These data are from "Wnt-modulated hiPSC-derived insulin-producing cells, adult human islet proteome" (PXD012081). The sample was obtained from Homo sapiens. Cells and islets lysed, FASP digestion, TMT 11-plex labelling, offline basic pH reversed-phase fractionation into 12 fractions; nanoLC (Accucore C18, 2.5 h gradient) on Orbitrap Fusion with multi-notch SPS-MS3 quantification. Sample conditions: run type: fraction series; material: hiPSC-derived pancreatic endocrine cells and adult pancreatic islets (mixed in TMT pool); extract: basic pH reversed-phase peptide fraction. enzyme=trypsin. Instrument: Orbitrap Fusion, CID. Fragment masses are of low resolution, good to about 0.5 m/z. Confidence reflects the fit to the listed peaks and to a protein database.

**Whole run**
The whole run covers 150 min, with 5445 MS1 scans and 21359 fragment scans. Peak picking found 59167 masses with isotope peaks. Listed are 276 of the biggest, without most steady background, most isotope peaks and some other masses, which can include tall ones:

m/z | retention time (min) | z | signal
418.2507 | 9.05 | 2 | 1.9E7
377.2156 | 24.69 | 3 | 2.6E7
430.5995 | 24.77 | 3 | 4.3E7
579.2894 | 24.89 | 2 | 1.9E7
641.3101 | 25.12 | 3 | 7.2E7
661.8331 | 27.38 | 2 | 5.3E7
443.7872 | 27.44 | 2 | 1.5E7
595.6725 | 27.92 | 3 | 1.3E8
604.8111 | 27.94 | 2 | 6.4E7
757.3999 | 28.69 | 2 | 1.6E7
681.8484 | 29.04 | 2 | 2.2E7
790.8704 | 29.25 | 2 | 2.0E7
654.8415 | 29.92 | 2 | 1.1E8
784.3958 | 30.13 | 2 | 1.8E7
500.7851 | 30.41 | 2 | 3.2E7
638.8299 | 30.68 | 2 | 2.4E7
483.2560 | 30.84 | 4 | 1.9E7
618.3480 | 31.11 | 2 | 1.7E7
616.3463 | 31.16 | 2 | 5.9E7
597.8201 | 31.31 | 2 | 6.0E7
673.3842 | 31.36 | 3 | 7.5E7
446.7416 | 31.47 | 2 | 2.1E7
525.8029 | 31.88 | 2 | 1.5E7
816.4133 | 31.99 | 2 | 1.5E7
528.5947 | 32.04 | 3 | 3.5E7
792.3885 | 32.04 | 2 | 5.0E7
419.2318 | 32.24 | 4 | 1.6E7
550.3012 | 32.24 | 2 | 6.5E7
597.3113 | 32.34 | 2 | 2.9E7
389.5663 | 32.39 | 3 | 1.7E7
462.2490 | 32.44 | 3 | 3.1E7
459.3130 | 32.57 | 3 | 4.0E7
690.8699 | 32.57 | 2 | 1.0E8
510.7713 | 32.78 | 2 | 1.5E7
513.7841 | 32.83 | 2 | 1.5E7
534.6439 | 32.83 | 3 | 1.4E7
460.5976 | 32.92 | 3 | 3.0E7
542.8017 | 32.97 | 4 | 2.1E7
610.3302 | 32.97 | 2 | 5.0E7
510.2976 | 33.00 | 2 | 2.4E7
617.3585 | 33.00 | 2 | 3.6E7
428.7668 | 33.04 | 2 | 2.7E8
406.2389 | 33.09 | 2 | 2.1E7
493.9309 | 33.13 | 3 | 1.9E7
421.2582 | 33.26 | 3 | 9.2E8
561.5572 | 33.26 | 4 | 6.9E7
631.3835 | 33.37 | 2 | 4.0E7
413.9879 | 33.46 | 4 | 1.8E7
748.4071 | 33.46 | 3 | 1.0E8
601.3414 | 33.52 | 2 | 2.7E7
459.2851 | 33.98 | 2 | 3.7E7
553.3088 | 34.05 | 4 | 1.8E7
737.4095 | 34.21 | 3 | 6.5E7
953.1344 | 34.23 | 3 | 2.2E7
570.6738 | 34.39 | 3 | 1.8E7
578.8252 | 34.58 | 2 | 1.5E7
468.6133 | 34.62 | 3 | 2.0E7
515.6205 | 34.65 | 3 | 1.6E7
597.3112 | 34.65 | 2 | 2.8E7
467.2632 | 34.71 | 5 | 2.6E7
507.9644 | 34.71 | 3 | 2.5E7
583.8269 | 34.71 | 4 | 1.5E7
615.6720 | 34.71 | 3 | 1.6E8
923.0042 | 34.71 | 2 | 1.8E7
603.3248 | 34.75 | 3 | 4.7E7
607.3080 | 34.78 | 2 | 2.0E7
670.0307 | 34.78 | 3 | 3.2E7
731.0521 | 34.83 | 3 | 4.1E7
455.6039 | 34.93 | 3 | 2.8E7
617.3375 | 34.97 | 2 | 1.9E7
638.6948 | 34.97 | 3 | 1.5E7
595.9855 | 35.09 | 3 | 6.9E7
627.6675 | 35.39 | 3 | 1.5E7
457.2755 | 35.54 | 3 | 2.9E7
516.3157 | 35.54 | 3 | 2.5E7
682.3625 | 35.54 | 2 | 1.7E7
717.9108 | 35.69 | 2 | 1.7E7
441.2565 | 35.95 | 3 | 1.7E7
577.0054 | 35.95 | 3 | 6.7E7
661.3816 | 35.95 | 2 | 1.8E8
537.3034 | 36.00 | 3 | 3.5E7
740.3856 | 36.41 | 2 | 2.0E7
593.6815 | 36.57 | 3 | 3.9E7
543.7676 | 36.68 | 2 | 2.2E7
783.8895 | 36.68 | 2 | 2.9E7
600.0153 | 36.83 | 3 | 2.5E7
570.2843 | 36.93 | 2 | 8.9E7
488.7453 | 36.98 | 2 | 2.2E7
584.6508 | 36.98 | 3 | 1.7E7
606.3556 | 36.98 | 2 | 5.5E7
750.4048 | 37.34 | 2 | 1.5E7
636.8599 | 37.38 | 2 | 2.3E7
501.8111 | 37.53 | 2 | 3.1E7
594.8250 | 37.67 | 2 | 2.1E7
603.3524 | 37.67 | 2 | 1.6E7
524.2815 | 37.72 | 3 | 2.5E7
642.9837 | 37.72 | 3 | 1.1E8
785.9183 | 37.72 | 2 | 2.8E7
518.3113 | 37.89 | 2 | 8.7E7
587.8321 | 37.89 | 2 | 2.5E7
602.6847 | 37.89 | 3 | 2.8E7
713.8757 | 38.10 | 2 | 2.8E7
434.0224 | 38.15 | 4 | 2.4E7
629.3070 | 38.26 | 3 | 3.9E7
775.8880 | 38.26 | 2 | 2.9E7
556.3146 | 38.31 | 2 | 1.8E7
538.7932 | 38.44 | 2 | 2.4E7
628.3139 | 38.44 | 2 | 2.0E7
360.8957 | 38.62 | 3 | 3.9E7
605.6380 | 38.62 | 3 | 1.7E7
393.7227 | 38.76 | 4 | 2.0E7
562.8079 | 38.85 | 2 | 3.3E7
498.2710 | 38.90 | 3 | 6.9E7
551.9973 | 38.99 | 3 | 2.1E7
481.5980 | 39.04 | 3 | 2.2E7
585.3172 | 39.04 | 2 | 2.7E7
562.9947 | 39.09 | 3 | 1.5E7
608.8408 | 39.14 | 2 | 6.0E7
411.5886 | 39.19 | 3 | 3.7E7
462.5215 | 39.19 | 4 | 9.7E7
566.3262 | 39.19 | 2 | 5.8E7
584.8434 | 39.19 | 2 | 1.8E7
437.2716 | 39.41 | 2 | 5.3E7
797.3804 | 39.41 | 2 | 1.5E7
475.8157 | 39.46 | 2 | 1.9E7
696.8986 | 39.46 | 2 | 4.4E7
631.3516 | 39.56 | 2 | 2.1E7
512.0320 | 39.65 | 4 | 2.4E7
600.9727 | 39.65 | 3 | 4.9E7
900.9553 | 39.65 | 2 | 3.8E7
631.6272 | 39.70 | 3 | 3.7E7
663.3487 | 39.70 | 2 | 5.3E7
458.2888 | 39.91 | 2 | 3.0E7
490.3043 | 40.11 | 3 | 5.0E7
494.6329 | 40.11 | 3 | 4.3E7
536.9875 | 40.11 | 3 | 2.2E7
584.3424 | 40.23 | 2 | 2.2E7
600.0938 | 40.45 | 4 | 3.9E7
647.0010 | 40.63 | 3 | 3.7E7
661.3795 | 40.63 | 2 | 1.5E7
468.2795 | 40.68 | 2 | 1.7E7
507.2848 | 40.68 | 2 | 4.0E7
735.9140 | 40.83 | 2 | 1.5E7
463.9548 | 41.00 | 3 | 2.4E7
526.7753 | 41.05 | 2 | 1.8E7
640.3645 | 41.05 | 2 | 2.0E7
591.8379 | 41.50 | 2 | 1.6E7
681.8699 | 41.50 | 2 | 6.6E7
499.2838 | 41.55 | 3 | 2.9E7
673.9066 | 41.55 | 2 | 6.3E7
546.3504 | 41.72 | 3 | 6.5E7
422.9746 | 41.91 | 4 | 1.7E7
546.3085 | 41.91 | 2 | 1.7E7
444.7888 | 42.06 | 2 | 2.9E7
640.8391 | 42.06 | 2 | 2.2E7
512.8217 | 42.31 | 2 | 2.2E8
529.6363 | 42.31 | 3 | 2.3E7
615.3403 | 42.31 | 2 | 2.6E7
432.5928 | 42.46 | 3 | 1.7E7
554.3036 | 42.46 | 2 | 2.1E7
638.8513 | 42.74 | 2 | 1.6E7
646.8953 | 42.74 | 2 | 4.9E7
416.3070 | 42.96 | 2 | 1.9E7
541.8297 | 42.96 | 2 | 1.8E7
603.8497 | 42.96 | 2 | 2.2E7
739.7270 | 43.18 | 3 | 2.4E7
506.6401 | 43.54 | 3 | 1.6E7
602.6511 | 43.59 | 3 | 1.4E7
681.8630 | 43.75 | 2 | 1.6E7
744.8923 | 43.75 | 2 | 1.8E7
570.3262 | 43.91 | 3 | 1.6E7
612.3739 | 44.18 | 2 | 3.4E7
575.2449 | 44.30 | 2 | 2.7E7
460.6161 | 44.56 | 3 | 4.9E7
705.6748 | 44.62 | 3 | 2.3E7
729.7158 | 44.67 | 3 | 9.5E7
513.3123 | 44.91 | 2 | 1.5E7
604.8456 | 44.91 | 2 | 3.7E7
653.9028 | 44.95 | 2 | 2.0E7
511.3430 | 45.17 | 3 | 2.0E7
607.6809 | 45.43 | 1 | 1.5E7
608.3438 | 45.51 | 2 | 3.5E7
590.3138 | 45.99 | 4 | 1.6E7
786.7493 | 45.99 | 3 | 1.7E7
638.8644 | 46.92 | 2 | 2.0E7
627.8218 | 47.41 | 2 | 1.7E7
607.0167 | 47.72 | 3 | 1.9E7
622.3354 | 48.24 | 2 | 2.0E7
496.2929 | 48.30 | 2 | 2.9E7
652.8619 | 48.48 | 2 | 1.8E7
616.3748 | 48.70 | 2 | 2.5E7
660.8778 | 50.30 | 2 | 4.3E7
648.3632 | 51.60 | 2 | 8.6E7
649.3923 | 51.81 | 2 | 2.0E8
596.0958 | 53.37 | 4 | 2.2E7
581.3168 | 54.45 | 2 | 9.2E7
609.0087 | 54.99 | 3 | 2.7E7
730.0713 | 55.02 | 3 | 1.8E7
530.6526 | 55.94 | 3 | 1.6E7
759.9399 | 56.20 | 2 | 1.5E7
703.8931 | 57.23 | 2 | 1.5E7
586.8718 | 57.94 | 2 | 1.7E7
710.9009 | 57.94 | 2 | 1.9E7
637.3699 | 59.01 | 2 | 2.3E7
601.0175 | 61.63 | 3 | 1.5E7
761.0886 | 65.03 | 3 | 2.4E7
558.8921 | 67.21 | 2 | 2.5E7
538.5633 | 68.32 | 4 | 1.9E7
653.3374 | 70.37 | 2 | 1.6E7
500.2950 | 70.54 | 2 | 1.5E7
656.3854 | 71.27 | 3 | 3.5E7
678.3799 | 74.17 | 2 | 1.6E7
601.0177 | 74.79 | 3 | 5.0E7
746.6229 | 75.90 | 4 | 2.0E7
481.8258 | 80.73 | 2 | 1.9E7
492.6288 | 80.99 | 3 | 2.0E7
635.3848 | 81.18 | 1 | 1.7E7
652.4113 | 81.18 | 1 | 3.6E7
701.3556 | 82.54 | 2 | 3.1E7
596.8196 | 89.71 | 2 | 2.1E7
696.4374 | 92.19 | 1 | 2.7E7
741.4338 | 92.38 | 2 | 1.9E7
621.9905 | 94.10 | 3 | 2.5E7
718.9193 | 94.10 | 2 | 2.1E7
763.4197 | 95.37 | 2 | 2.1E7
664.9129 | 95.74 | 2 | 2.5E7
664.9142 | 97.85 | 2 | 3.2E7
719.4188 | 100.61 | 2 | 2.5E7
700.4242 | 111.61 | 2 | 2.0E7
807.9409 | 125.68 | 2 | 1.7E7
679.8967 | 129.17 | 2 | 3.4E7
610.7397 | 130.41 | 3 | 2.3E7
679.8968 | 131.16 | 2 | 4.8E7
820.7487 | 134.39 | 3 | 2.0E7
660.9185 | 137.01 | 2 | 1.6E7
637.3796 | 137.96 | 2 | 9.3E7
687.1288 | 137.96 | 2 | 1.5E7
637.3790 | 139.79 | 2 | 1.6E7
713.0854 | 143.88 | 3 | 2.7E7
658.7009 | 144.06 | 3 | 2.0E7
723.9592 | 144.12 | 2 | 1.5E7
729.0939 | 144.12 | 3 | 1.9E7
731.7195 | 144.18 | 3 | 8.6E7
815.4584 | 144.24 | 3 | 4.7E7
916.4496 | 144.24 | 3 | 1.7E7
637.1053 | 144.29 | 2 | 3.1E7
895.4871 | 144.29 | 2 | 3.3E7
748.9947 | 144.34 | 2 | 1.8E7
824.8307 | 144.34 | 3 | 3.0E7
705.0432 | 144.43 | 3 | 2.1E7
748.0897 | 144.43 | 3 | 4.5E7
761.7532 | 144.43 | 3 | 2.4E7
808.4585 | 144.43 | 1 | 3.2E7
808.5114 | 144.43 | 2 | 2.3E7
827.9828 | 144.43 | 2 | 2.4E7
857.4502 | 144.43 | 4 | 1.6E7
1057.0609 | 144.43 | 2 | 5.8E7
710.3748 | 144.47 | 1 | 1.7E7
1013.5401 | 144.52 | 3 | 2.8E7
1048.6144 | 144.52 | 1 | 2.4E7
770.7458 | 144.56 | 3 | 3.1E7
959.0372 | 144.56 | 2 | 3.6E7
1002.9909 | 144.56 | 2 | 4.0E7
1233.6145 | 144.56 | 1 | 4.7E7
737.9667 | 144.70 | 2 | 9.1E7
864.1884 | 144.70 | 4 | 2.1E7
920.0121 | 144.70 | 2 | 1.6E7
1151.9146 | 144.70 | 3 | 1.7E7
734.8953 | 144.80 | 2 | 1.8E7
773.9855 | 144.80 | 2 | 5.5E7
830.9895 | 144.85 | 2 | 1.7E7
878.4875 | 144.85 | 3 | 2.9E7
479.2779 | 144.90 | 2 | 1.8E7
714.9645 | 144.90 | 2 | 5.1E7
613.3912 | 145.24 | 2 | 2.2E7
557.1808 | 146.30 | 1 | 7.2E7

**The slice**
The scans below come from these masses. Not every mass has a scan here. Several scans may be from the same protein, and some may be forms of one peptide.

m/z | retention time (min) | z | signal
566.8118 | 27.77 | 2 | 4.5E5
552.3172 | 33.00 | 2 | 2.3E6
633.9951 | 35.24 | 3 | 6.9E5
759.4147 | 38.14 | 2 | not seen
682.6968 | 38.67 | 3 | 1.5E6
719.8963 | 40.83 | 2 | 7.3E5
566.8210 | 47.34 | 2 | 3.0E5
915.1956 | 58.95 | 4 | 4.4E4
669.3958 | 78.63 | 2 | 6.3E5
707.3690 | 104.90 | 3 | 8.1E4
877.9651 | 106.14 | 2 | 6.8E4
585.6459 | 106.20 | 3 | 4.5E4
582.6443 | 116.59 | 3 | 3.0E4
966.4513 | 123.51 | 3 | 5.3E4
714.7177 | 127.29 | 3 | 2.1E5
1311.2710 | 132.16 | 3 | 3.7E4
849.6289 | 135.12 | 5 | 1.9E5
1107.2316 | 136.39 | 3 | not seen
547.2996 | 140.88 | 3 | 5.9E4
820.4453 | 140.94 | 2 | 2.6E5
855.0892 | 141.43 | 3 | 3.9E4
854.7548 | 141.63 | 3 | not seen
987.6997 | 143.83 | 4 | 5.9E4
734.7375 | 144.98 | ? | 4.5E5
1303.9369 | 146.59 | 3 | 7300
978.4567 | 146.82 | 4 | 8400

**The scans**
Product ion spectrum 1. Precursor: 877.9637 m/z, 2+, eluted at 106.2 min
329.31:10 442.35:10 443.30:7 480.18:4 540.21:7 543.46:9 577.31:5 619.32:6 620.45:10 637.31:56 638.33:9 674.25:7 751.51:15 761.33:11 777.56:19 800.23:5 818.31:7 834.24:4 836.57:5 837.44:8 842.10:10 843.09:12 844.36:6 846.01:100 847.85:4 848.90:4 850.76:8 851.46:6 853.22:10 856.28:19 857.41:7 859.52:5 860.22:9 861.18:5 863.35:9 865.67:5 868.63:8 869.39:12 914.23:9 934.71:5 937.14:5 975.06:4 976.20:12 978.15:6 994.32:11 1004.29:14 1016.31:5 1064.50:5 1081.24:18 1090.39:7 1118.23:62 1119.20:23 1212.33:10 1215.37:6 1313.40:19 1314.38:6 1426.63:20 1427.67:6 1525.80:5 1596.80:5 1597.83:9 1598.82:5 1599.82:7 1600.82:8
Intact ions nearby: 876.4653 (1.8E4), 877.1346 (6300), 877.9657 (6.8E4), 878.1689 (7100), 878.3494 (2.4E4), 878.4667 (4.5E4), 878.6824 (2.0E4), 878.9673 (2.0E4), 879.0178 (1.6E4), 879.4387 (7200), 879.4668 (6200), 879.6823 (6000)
ID: [TMT6plex]-VLTMSGWNPPPGNR, almost certain
Ion assignments: {"1118.23": "b8", "637.31": "y6", "1119.20": "b8 M+1", "1426.63": "y13", "1313.40": "y12", "1081.24": "y10", "1004.29": "b7", "994.32": "y9", "761.33": "b5", "442.35": "b2", "329.31": "b1", "1212.33": "y11", "638.33": "y6 M+1", "543.46": "b3", "868.63": "prec-H2O(2+)", "1090.39": "a8", "540.21": "y5", "818.31": "b6", "674.25": "b4", "1427.67": "y13 M+1", "1314.38": "y12 M+1", "1215.37": "b9", "619.32": "y6-H2O", "800.23": "b6-H2O", "937.14": "y8", "1064.50": "y10-NH3"}

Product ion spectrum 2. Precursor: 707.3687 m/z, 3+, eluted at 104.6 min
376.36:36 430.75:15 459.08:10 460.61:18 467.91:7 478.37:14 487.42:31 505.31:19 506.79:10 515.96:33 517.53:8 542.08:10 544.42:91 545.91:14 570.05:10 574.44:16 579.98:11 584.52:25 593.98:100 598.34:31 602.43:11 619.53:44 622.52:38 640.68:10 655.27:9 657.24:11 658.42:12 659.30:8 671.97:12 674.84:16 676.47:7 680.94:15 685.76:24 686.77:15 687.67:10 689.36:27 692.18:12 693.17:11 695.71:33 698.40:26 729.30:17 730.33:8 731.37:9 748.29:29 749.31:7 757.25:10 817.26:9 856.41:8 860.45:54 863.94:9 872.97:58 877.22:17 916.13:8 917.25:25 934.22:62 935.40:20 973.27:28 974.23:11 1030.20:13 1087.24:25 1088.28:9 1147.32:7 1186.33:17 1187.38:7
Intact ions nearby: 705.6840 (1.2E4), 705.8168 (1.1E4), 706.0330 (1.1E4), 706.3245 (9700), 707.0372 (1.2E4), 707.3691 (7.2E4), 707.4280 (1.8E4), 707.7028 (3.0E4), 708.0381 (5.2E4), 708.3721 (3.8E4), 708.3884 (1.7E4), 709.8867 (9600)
ID: [TMT6plex]-EGEIAMLGGVGEENEK[TMT6plex], almost certain
Ion assignments: {"593.98": "b10(2+)", "544.42": "b9(2+)", "934.22": "y6", "872.97": "b15(2+)", "860.45": "b6", "619.53": "y3", "622.52": "b11(2+)", "376.36": "y1", "515.96": "b8(2+)", "748.29": "y4", "973.27": "b7", "917.25": "y6-NH3", "935.40": "y6 M+1", "505.31": "y2", "729.30": "b5", "877.22": "y5", "574.44": "y9(2+)", "545.91": "y8(2+)", "658.42": "b4", "974.23": "b7 M+1", "506.79": "b8-H2O(2+)", "863.94": "b15-H2O(2+)", "1147.32": "y9", "467.91": "y6(2+)", "749.31": "y4 M+1"}

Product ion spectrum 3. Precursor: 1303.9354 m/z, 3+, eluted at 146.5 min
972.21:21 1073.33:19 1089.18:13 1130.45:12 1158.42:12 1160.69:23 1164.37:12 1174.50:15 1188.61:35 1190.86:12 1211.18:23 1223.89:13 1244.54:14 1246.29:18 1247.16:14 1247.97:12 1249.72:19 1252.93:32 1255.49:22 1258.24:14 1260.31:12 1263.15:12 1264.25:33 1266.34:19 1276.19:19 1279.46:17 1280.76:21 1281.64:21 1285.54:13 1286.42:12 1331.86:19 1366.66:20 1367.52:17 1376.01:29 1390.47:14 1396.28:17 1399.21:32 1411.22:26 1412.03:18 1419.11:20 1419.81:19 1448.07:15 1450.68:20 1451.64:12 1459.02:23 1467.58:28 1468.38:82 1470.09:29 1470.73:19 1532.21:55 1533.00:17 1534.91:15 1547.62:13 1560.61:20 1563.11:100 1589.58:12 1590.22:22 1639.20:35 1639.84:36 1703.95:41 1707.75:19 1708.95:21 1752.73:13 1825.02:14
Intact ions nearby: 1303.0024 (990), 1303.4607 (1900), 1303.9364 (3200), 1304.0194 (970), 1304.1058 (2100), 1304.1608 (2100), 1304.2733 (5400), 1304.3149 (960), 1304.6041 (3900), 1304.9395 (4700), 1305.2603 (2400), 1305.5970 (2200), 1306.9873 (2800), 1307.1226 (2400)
ID: [TMT6plex]-DNLTLWTSDMQGDGEEQNK[TMT6plex]EALQDVEDENQ, highly likely
Ion assignments: {"1563.11": "y25(2+)", "1532.21": "b23(2+)", "1188.61": "y19(2+)", "1639.20": "b25(2+)", "1252.93": "y20(2+)", "1470.09": "y24(2+)", "1376.01": "b20(2+) or y22(2+)", "1411.22": "b21(2+)", "1160.69": "b8 or y10", "1419.11": "y23(2+)", "1534.91": "b11", "1589.58": "b24(2+)"}

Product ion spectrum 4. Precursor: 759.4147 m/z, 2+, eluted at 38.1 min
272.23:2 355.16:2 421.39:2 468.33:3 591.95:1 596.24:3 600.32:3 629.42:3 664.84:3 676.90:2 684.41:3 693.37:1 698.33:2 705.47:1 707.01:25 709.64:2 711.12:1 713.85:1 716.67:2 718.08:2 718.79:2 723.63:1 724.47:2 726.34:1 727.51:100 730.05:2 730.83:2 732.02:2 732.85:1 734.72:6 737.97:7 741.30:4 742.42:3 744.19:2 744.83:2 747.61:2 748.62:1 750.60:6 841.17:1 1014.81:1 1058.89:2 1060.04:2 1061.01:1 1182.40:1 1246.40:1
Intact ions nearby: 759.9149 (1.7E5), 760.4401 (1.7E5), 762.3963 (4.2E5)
ID: [Acetyl]-M[Oxidation]EQTEVLK[TMT6plex]PR, highly likely
Ion assignments: {"750.60": "prec-H2O(2+)", "629.42": "y3", "600.32": "y8(2+)", "664.84": "y9(2+)"}

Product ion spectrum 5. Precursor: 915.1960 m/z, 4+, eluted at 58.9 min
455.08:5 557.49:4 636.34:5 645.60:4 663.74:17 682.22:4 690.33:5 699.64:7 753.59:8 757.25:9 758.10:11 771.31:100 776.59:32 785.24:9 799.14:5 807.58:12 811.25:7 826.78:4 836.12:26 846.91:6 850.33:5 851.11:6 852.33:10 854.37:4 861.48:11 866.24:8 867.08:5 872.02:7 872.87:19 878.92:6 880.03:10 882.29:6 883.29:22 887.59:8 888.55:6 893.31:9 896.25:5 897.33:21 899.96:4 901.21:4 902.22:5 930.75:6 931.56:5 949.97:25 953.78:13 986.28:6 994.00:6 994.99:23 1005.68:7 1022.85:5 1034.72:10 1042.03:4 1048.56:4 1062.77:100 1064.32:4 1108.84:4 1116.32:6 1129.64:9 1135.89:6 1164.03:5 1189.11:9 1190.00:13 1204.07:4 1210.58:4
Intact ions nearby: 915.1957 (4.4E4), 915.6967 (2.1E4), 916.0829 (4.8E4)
ID: unassigned

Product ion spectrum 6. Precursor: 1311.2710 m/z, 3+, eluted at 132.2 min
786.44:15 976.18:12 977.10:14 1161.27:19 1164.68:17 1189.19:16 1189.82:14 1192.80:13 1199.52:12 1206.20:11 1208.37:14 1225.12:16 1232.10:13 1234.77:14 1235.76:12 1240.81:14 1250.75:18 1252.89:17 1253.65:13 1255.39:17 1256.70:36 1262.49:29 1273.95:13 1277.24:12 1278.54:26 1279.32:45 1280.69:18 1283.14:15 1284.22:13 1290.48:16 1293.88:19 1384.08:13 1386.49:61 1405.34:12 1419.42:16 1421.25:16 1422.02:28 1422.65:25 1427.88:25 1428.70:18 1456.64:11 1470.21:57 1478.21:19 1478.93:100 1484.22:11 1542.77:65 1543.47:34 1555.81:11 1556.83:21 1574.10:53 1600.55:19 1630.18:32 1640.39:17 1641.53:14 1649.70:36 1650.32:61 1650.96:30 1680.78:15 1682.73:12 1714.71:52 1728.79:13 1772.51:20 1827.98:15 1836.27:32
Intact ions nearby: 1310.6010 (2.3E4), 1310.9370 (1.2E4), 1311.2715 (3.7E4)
ID: [TMT6plex]-DNLTLWTSDMQGDGEEQNK[TMT6plex]EALQDVEDENQ with a sodium ion in place of a proton (+21.982 Da) (unlocalised), about even
Ion assignments: {"1478.93": "b22(2+)", "1542.77": "b23(2+)", "1386.49": "y22(2+) or b20(2+)", "1574.10": "y25(2+)", "1714.71": "b26(2+)", "1649.70": "b25(2+)", "1630.18": "y26(2+)", "1836.27": "b28(2+)", "1422.65": "b21(2+)", "1556.83": "b11", "1600.55": "b24(2+)", "1280.69": "b9-NH3", "1252.89": "y20(2+)", "1680.78": "y27(2+)", "786.44": "b5", "1728.79": "b13"}

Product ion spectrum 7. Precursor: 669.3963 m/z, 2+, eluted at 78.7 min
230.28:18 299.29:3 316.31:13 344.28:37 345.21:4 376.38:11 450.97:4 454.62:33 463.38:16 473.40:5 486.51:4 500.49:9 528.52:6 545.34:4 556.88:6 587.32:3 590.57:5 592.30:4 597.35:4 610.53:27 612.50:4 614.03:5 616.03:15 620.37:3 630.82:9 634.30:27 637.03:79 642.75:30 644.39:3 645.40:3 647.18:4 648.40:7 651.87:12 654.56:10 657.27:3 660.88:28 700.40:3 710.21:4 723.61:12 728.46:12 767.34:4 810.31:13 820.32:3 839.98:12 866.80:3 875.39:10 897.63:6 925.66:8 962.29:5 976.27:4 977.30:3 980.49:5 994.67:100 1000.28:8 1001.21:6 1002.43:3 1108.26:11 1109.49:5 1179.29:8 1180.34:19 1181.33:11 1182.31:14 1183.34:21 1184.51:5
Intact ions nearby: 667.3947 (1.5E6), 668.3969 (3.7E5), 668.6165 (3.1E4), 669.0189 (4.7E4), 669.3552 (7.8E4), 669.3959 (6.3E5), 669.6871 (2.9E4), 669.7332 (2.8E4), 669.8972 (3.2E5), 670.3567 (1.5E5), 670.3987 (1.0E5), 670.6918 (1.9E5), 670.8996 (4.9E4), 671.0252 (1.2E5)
ID: [TMT6plex]-NPSSLFSK[TMT6plex], almost certain
Ion assignments: {"994.67": "y7", "344.28": "b1", "610.53": "y3", "463.38": "y2", "316.31": "a1", "728.46": "b5", "723.61": "y4", "376.38": "y1", "500.49": "a3", "897.63": "y6", "597.35": "b4-H2O"}

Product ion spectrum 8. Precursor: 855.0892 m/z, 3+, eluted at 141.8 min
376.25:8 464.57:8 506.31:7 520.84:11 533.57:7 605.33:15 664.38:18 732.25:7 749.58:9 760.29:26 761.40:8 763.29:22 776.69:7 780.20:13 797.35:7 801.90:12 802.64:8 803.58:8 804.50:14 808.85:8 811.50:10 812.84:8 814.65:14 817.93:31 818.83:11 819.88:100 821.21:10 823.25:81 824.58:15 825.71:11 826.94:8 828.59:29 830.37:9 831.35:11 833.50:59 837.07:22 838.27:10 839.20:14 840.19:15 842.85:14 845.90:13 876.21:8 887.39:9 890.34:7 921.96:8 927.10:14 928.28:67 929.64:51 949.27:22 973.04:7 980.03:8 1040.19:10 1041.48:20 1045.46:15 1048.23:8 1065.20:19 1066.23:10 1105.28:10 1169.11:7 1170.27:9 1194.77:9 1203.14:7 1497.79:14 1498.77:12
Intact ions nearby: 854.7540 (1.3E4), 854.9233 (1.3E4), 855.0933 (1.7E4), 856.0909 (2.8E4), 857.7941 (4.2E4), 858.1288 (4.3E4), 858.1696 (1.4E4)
ID: [TMT6plex]-TC[Carbamidomethyl]C[Carbamidomethyl]EFLESQLHPVNC[Carbamidomethyl]LGIR as its M+1 isotope, almost certain
Ion assignments: {"928.28": "y8", "817.93": "b11(2+)", "1065.20": "y9", "927.10": "b5", "780.20": "b4", "831.35": "y7", "1040.19": "b6", "1066.23": "y9 M+1", "749.58": "b10(2+)", "1194.77": "b18(2+)", "808.85": "b11-H2O(2+)", "464.57": "y8(2+)", "533.57": "y9(2+)", "973.04": "b14(2+)", "732.25": "y6", "1169.11": "b7"}

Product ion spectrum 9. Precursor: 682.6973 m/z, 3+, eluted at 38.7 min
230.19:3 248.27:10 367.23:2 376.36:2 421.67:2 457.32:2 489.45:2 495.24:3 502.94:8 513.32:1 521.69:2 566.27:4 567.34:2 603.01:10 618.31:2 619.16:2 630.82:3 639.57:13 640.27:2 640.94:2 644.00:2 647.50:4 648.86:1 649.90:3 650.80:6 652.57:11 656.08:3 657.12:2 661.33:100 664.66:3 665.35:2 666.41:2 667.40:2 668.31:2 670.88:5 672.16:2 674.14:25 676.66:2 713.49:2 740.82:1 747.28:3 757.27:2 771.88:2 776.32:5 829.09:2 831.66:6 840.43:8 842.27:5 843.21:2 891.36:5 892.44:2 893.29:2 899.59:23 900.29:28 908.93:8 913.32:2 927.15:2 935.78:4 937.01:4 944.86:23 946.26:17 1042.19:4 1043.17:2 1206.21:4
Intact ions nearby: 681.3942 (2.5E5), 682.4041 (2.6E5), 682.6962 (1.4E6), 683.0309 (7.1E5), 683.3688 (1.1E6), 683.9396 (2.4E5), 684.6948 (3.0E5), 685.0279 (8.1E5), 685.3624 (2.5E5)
ID: [TMT6plex]-QQHLRLQTATM[Oxidation]ETSR as its M+1 isotope, about even or [TMT6plex]-HPSC[Carbamidomethyl]DSFSLEPLAK[TMT6plex], less likely
More than one peptide fits the precursor and some of the fragments.
Ion assignments for the first candidate: {"639.57": "y5"}

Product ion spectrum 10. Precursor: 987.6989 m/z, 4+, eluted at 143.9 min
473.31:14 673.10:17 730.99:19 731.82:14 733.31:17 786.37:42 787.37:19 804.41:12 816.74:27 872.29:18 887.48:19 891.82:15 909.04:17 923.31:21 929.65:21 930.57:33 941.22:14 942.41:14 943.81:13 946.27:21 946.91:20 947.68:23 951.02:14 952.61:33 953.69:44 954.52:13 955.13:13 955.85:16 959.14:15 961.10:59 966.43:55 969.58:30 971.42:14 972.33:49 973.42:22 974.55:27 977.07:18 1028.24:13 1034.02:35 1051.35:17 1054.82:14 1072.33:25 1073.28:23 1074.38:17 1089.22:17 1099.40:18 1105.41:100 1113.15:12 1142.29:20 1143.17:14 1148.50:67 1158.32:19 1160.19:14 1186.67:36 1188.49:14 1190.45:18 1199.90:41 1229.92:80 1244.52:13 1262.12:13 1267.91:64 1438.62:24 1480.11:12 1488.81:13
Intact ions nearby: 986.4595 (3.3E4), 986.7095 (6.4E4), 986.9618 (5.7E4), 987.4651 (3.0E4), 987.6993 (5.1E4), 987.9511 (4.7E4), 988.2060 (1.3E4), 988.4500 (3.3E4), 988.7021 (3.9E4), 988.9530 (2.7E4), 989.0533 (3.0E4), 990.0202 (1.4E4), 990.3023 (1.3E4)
ID: [TMT6plex]-DNLTLWTSDM[Oxidation]QGDGEEQNK[TMT6plex]EALQDVEDENQ plus a sodium ion in place of a proton (+21.982 Da), site not determined, about even
Ion assignments: {"972.33": "b6", "786.37": "b5", "1199.90": "y19(2+)", "1072.33": "y9-NH3", "973.42": "b6 M+1", "787.37": "b5 M+1", "1089.22": "y9", "733.31": "y6", "673.10": "b4", "955.85": "y14(2+)", "891.82": "y13(2+)", "1488.81": "y24(2+)"}

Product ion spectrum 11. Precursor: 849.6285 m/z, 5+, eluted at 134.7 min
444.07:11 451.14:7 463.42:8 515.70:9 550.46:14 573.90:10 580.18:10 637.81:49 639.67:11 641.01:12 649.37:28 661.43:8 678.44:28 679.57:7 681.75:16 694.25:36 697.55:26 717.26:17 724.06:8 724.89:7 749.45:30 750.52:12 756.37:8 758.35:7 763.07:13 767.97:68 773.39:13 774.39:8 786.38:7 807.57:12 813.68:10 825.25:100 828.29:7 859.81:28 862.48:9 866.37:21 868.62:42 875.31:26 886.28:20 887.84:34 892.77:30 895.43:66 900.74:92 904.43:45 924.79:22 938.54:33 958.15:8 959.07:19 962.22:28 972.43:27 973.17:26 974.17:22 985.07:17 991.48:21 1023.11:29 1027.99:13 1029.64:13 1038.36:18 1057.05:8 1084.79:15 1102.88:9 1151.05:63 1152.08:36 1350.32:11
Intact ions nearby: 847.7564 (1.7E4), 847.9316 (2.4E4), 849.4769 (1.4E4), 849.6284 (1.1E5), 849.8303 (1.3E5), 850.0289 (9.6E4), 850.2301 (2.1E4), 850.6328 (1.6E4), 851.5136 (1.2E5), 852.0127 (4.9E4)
ID: [TMT6plex]-K[TMT6plex]LAEEEDLFDSAHPEEGDLDLASESTAHAQSSK[TMT6plex], almost certain
Ion assignments: {"825.25": "b10(2+)", "900.74": "b4 or b20(3+)", "1151.05": "y20(2+)", "637.81": "b7(2+) or y10(2+)", "904.43": "b12(2+) or y24(3+)", "868.62": "b11(2+)", "694.25": "b8(2+)", "887.84": "y15(2+)", "938.54": "b21(3+)", "749.45": "y5", "678.44": "y4", "866.37": "y23(3+)", "886.28": "y6", "1038.36": "y18(2+)", "550.46": "y3", "1029.64": "b5", "750.52": "y5 M+1", "1350.32": "b20(2+)", "444.07": "y6(2+)", "580.18": "b6(2+)", "813.68": "y21(3+)", "1102.88": "y19(2+)", "862.48": "b19(3+)", "515.70": "b5(2+)", "661.43": "y4-NH3", "463.42": "y2", "679.57": "y4 M+1", "786.38": "b17(3+)", "451.14": "b4(2+)"}

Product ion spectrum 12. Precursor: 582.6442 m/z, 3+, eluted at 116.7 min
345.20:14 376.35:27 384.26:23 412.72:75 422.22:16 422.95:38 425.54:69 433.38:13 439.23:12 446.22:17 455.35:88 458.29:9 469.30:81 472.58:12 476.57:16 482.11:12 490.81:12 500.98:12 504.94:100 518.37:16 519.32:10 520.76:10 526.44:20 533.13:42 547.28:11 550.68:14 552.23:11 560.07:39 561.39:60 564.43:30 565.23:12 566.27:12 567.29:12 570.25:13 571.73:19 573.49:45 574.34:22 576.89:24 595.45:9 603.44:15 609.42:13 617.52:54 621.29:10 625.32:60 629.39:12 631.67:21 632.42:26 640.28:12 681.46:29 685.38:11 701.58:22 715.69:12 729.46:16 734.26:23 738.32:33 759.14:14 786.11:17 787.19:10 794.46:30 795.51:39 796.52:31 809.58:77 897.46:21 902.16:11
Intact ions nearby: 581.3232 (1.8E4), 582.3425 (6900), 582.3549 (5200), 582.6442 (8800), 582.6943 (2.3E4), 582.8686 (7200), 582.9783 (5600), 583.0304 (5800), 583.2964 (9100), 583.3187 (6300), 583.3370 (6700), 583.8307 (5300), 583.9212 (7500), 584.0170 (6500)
ID: [TMT6plex]-N[Deamidated]LHGDGIALWYTR, almost certain
Ion assignments: {"504.94": "b8(2+)", "469.30": "b7(2+)", "809.58": "y6", "412.72": "b6(2+)", "561.39": "b9(2+)", "625.32": "y4", "738.32": "y5", "384.26": "b5(2+)", "701.58": "y12(2+)", "345.20": "b1", "439.23": "y3", "595.45": "b3", "458.29": "b2"}

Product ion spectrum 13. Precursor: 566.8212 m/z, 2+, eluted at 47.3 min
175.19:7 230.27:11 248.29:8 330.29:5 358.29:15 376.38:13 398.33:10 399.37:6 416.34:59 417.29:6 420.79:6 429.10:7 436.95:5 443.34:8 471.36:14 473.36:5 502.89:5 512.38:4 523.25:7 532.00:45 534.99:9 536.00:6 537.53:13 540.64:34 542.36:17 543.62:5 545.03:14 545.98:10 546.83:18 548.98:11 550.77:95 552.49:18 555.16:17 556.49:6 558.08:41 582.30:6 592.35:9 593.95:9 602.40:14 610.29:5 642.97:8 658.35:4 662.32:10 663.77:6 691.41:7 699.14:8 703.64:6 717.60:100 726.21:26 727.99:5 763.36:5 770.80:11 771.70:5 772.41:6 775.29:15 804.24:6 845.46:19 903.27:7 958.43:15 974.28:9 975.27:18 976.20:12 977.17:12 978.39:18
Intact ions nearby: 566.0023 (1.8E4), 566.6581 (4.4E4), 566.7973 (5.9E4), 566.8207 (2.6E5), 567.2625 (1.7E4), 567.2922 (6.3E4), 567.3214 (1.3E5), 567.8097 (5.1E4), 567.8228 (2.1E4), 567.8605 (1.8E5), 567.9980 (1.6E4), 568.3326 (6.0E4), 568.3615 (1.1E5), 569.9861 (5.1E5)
ID: [TMT6plex]-QIMDQLR, almost certain
Ion assignments: {"717.60": "b4", "416.34": "y3", "558.08": "prec-H2O(2+)", "845.46": "b5", "958.43": "b6", "358.29": "b1", "602.40": "b3", "471.36": "b2", "662.32": "y5", "398.33": "y3-H2O", "443.34": "a2", "175.19": "y1", "417.29": "y3 M+1", "330.29": "a1"}

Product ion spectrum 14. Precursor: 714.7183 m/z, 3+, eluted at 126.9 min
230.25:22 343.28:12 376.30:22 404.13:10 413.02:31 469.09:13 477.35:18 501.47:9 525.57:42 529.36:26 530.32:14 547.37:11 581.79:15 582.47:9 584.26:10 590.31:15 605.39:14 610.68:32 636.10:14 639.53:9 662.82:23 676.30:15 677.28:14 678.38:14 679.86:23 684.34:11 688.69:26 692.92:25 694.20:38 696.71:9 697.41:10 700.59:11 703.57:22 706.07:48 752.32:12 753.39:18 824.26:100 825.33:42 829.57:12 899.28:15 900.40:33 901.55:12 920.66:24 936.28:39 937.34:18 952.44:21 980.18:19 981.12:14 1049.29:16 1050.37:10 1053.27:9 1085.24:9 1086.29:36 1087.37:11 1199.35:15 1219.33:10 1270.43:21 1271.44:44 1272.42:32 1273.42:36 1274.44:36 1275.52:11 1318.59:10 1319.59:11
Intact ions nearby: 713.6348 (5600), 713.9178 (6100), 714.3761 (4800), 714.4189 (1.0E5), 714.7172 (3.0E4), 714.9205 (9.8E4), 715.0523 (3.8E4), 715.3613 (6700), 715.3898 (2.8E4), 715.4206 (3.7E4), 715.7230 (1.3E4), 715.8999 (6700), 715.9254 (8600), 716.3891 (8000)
ID: [TMT6plex]-LATYEEILGVPHASEQR, almost certain
Ion assignments: {"824.26": "y7", "825.33": "y7 M+1", "525.57": "b7(2+)", "936.28": "b6", "900.40": "y16(2+)", "610.68": "b9(2+)", "413.02": "y7(2+)", "920.66": "b15(2+)", "937.34": "b6 M+1", "581.79": "b8(2+)", "590.31": "y5", "678.38": "b4", "343.28": "b1", "547.37": "y10(2+)", "1318.59": "b10 or y12-NH3"}

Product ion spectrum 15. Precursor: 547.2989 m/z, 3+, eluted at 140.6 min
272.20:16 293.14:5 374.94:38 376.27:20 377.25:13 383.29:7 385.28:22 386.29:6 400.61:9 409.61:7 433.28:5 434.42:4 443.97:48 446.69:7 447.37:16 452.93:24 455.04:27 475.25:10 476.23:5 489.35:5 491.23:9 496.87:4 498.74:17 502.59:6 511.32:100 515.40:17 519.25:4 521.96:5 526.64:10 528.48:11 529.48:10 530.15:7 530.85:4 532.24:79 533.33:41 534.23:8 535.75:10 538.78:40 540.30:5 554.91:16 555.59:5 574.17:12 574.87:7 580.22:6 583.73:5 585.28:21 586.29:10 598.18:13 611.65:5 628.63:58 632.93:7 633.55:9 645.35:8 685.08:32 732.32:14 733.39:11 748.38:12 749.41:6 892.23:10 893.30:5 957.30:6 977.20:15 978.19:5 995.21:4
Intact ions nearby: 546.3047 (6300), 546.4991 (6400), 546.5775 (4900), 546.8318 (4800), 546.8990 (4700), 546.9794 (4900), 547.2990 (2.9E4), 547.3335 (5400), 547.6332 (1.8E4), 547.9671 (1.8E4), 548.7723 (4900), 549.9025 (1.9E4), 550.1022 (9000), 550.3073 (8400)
ID: [TMT6plex]-QNIYC[Carbamidomethyl]SLFLPR, almost certain
Ion assignments: {"532.24": "y4", "628.63": "b8(2+)", "374.94": "b4(2+)", "685.08": "b9(2+)", "455.04": "b5(2+) or b2-NH3", "385.28": "y3", "585.28": "b3", "498.74": "b6(2+)", "272.20": "y2", "554.91": "b7(2+)", "732.32": "y6", "748.38": "b4", "528.48": "y8(2+)", "586.29": "b3 M+1", "892.23": "y7", "645.35": "y5", "446.69": "y7(2+)", "386.29": "y3 M+1", "749.41": "b4 M+1", "893.30": "y7 M+1"}

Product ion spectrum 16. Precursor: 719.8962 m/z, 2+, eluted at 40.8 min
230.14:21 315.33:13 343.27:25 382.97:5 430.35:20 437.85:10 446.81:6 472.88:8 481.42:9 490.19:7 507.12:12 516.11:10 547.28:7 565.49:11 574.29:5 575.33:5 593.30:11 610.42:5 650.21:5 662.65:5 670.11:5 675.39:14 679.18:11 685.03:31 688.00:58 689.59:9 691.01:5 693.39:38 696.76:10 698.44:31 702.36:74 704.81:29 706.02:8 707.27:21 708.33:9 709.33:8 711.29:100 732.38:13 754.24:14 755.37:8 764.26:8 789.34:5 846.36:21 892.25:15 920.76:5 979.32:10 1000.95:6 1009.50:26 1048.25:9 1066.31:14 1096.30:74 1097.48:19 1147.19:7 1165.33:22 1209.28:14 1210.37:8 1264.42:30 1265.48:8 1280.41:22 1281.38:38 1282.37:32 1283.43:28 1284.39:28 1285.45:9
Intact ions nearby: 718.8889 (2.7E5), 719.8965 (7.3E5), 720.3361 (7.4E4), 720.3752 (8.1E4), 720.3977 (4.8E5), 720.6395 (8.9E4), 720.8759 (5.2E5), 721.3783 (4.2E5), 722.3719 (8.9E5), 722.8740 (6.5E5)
ID: [TMT6plex]-LSYNGQSSVVR, almost certain
Ion assignments: {"1096.30": "y10", "1264.42": "b10", "1009.50": "y9", "343.27": "b1", "1165.33": "b9", "846.36": "y8", "707.27": "b4", "430.35": "b2", "1097.48": "y10 M+1", "892.25": "b6", "1066.31": "b8", "675.39": "y6", "732.38": "y7", "593.30": "b3", "679.18": "a4", "979.32": "b7", "708.33": "b4 M+1", "1048.25": "b8-H2O", "1265.48": "b10 M+1", "764.26": "b5", "547.28": "y5"}

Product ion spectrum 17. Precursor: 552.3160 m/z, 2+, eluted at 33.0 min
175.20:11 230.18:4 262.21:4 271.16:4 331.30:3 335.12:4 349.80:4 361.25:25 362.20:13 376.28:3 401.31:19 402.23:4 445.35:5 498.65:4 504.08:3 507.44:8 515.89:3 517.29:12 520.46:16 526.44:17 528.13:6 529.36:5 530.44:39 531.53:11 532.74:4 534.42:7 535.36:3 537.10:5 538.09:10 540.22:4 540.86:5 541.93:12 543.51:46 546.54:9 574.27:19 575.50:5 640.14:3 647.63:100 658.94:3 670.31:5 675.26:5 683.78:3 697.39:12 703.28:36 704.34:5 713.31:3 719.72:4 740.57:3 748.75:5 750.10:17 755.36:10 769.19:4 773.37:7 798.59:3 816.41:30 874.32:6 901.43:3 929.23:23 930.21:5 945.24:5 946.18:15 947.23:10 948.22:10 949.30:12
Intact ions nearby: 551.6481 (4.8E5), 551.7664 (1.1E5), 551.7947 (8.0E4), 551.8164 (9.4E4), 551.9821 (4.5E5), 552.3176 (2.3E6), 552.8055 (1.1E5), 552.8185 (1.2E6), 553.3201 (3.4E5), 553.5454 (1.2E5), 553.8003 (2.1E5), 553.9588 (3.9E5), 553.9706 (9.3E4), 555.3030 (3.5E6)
ID: [TMT6plex]-TNEELLR, almost certain
Ion assignments: {"543.51": "prec-H2O(2+)", "530.44": "y4", "703.28": "b4", "816.41": "b5", "401.31": "y3", "574.27": "b3", "531.53": "y4 M+1", "175.20": "y1", "755.36": "y6-H2O", "773.37": "y6", "704.34": "b4 M+1", "445.35": "b2", "271.16": "y2-NH3", "402.23": "y3 M+1", "331.30": "b1"}

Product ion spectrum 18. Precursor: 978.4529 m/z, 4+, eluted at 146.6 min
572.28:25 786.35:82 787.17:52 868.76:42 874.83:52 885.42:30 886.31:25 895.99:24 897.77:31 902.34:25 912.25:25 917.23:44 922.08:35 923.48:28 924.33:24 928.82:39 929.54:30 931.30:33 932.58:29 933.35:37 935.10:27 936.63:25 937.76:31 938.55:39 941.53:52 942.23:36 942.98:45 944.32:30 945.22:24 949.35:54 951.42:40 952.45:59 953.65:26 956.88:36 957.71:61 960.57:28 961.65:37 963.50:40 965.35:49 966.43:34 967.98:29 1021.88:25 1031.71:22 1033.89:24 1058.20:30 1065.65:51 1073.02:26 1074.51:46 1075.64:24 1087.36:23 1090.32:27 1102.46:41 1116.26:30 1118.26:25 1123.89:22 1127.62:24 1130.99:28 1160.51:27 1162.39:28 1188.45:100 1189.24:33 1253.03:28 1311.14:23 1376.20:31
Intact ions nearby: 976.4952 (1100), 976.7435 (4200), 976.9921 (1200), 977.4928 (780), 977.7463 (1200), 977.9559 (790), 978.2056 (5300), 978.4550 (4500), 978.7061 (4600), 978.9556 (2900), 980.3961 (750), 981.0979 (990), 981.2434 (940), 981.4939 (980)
ID: [TMT6plex]-DNLTLWTSDMQGDGEEQNK[TMT6plex]EALQDVEDEN[Deamidated]Q, less likely or [TMT6plex]-DNLTLWTSDMQGDGEEQNK[TMT6plex]EALQDVEDENQ as its M+1 isotope, less likely or [TMT6plex]-DNLTLWTSDMQGDGEEQNK[TMT6plex]EALQDVEDENQ[Deamidated], less likely or [TMT6plex]-DNLTLWTSDMQGDGEEQNK[TMT6plex]EALQ[Deamidated]DVEDENQ, less likely
Ion assignments for the first candidate: {"786.35": "b5", "787.17": "b5 M+1", "1074.51": "y16(2+)", "1253.03": "y20(2+)", "1090.32": "y9", "1160.51": "y18(2+) or b8", "572.28": "b3", "1311.14": "b19(2+)"}

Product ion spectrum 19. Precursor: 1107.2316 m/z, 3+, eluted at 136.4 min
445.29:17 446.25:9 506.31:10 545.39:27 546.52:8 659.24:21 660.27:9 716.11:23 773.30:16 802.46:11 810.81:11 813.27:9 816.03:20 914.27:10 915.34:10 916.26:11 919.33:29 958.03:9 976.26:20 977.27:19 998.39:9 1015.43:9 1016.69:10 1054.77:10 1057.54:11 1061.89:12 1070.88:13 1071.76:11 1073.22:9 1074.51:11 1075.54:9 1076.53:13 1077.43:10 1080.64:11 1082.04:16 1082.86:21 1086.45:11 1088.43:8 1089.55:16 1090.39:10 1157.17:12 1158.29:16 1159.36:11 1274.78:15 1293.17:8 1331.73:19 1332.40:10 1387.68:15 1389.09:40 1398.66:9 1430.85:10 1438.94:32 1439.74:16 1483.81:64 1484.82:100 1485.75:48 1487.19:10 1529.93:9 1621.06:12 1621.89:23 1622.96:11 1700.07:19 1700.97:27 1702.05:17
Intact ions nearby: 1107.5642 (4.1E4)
ID: [TMT6plex]-SIDNPGYEPEVVAVHPGGDTVAIGGVDGNVR, highly likely
Ion assignments: {"1483.81": "y16", "919.33": "b15(2+)", "545.39": "b3", "716.11": "y7 or b11(2+)", "659.24": "y6 or b4", "445.29": "y4", "1082.04": "b19(2+)", "773.30": "y8", "810.81": "y17(2+)", "1430.85": "b11", "1529.93": "b12", "1073.22": "b19-H2O(2+)", "813.27": "b6", "546.52": "b3 M+1", "1088.43": "b8-NH3"}

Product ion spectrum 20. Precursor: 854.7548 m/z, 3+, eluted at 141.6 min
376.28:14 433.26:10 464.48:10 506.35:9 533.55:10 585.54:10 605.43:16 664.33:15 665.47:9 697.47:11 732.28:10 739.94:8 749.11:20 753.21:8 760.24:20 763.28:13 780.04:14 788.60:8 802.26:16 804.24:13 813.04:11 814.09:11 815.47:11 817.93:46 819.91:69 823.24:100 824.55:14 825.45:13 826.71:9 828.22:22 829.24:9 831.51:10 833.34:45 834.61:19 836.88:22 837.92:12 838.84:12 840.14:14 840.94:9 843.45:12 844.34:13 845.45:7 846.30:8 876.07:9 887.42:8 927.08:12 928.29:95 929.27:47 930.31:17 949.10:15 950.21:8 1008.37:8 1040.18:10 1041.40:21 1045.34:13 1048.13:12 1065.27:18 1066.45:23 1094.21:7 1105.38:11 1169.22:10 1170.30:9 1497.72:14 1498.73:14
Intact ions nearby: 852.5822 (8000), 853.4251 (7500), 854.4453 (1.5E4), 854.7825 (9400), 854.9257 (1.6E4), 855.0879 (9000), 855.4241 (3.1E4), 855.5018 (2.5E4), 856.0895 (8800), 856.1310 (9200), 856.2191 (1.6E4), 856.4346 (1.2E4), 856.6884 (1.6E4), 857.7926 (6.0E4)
ID: [TMT6plex]-TC[Carbamidomethyl]C[Carbamidomethyl]EFLESQLHPVNC[Carbamidomethyl]LGIR, highly likely
Ion assignments: {"928.29": "y8", "929.27": "y8 M+1", "817.93": "b11(2+)", "749.11": "b10(2+)", "1065.27": "y9", "780.04": "b4", "927.08": "b5", "697.47": "y12(2+)", "1040.18": "b6", "533.55": "y9(2+)", "732.28": "y6", "1169.22": "b7", "1170.30": "b7 M+1"}

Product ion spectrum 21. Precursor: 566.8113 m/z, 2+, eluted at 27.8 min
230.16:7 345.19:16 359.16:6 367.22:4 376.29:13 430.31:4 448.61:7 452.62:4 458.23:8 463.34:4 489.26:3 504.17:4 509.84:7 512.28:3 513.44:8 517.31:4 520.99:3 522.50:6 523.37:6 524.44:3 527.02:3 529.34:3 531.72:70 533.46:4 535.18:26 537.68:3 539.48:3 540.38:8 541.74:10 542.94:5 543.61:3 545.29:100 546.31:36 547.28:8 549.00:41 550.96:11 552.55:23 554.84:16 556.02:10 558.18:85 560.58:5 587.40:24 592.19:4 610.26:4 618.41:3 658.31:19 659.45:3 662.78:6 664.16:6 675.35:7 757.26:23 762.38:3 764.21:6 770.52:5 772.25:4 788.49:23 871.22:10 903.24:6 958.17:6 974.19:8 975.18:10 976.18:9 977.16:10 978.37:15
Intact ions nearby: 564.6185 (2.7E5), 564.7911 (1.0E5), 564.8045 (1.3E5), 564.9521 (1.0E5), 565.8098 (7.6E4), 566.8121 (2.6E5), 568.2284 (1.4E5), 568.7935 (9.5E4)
ID: [TMT6plex]-DLEAVNSR, almost certain
Ion assignments: {"558.18": "prec-H2O(2+)", "546.31": "y5", "587.40": "b3", "788.49": "y7", "757.26": "b5", "658.31": "b4", "345.19": "b1", "376.29": "y3", "871.22": "b6", "547.28": "y5 M+1", "675.35": "y6", "359.16": "y3-NH3", "770.52": "y7-H2O", "430.31": "a2", "529.34": "y5-NH3", "659.45": "b4 M+1"}

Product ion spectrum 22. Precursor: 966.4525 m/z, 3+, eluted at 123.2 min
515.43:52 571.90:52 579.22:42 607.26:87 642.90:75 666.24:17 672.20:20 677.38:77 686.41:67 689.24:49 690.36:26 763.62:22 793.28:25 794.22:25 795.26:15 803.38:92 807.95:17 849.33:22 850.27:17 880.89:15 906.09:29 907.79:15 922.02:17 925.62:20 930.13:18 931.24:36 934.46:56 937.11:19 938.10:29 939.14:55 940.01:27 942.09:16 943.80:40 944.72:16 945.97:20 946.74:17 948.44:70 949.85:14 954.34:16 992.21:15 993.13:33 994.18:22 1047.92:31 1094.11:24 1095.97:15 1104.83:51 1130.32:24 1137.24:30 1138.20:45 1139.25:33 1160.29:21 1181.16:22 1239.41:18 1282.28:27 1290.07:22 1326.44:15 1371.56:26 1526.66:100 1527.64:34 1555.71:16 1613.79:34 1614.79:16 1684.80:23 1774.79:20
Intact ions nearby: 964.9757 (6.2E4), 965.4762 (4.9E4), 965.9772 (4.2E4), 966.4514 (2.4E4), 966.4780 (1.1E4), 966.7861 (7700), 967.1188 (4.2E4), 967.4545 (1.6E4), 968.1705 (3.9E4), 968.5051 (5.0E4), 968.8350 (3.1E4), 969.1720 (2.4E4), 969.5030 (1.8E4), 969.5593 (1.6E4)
ID: [TMT6plex]-FSDSHPELAASPFTSTSGC[Carbamidomethyl]PSWSGR, almost certain
Ion assignments: {"1526.66": "y14", "803.38": "b5", "607.26": "b9(2+)", "642.90": "b10(2+)", "686.41": "b11(2+)", "571.90": "b8(2+)", "515.43": "b7(2+)", "1104.83": "b19(2+)", "689.24": "y6", "579.22": "b3", "1527.64": "y14 M+1", "1613.79": "y15", "993.13": "y9", "1047.92": "y20(2+)", "906.09": "y8", "690.36": "y6 M+1", "1371.56": "b11", "1684.80": "y16", "994.18": "y9 M+1", "849.33": "y7", "763.62": "y14(2+)", "1290.07": "b22(2+)", "1160.29": "y22(2+)", "672.20": "y6-NH3", "666.24": "b4", "1614.79": "y15 M+1", "1095.97": "b19-H2O(2+)"}

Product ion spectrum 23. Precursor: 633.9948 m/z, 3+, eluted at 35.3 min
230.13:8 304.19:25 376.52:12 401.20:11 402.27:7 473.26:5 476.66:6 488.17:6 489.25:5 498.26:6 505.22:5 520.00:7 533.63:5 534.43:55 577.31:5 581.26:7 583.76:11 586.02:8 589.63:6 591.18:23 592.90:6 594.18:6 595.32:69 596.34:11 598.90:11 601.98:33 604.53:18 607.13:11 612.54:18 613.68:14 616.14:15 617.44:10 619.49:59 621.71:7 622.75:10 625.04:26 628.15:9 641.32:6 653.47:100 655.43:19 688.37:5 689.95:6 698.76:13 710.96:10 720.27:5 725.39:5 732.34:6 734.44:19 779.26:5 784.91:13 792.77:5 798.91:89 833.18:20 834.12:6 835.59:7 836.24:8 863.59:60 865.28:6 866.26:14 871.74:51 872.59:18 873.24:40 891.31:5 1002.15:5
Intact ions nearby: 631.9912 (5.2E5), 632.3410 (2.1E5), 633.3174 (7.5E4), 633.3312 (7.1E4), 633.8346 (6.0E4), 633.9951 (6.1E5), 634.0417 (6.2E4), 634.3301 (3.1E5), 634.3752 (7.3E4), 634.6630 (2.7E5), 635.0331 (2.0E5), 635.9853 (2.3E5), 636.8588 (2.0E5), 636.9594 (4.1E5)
ID: [TMT6plex]-SYN[Deamidated]K[TMT6plex]DLESAEER, almost certain
Ion assignments: {"653.47": "y9(2+)", "798.91": "b10(2+)", "595.32": "b3", "863.59": "b11(2+)", "534.43": "b5(2+)", "304.19": "y2", "591.18": "y5", "833.18": "y7", "734.44": "b9(2+)", "655.43": "b7(2+)", "698.76": "b8(2+)", "596.34": "b3 M+1", "710.96": "y10(2+)", "628.15": "prec-H2O(3+)", "834.12": "y7 M+1", "720.27": "y6", "577.31": "b3-H2O"}

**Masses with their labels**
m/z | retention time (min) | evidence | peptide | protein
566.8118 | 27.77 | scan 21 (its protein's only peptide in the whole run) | [TMT6plex]-DLEAVNSR | CCDC167 (rests on one peptide)
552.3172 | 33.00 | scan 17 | [TMT6plex]-TNEELLR | RPUSD2
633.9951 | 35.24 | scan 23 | [TMT6plex]-SYN[Deamidated]K[TMT6plex]DLESAEER | PSMD3
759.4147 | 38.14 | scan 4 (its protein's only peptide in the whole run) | [Acetyl]-M[Oxidation]EQTEVLK[TMT6plex]PR | CDO1 (rests on one peptide)
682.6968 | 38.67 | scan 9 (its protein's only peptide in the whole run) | [TMT6plex]-QQHLRLQTATM[Oxidation]ETSR as its M+1 isotope (uncertain) | SHROOM2, if the peptide is right (rests on one peptide)
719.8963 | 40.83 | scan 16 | [TMT6plex]-LSYNGQSSVVR | RPUSD2
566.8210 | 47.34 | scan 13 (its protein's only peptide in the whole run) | [TMT6plex]-QIMDQLR | MED30 (rests on one peptide)
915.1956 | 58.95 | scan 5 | unknown | -
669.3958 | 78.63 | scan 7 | [TMT6plex]-NPSSLFSK[TMT6plex] | DDX24
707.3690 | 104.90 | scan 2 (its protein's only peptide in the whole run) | [TMT6plex]-EGEIAMLGGVGEENEK[TMT6plex] | CRLF3 (rests on one peptide)
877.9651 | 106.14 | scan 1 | [TMT6plex]-VLTMSGWNPPPGNR | CLUH
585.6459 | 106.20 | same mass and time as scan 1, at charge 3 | [TMT6plex]-VLTMSGWNPPPGNR | CLUH
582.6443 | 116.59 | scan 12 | [TMT6plex]-N[Deamidated]LHGDGIALWYTR | LMAN2
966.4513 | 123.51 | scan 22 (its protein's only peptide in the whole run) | [TMT6plex]-FSDSHPELAASPFTSTSGC[Carbamidomethyl]PSWSGR | SHROOM2 (rests on one peptide)
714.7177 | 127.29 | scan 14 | [TMT6plex]-LATYEEILGVPHASEQR | NBAS
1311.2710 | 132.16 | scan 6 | [TMT6plex]-DNLTLWTSDMQGDGEEQNK[TMT6plex]EALQDVEDENQ plus a sodium ion in place of a proton (+21.982 Da), site not determined (only a guess) | YWHAE, if the peptide is right
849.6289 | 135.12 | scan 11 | [TMT6plex]-K[TMT6plex]LAEEEDLFDSAHPEEGDLDLASESTAHAQSSK[TMT6plex] | SAFB (or a close relative)
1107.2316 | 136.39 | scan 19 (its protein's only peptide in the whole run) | [TMT6plex]-SIDNPGYEPEVVAVHPGGDTVAIGGVDGNVR | WDR1 (rests on one peptide)
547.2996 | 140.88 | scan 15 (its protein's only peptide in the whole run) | [TMT6plex]-QNIYC[Carbamidomethyl]SLFLPR | CCDC127 (rests on one peptide)
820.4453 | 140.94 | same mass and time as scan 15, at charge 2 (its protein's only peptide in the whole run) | [TMT6plex]-QNIYC[Carbamidomethyl]SLFLPR | CCDC127 (rests on one peptide)
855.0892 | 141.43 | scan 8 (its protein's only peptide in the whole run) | [TMT6plex]-TC[Carbamidomethyl]C[Carbamidomethyl]EFLESQLHPVNC[Carbamidomethyl]LGIR as its M+1 isotope | KLHL2 (rests on one peptide)
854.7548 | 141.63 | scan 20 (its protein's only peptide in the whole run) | [TMT6plex]-TC[Carbamidomethyl]C[Carbamidomethyl]EFLESQLHPVNC[Carbamidomethyl]LGIR | KLHL2 (rests on one peptide)
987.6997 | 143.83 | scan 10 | [TMT6plex]-DNLTLWTSDM[Oxidation]QGDGEEQNK[TMT6plex]EALQDVEDENQ, carrying a sodium ion in place of a proton (+21.982 Da) at an undetermined site (only a guess) | YWHAE, if the peptide is right
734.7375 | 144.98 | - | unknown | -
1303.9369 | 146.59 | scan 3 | [TMT6plex]-DNLTLWTSDMQGDGEEQNK[TMT6plex]EALQDVEDENQ | YWHAE
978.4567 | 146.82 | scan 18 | [TMT6plex]-DNLTLWTSDMQGDGEEQNK[TMT6plex]EALQDVEDEN[Deamidated]Q (only a guess) | YWHAE, if the peptide is right

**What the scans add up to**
- Scans 16 and 17: 2 peptides of Pseudouridylate synthase RPUSD2 (RPUSD2, Q8IZ73). These scans cover residues 351-361 and 407-413 of its 545 residues.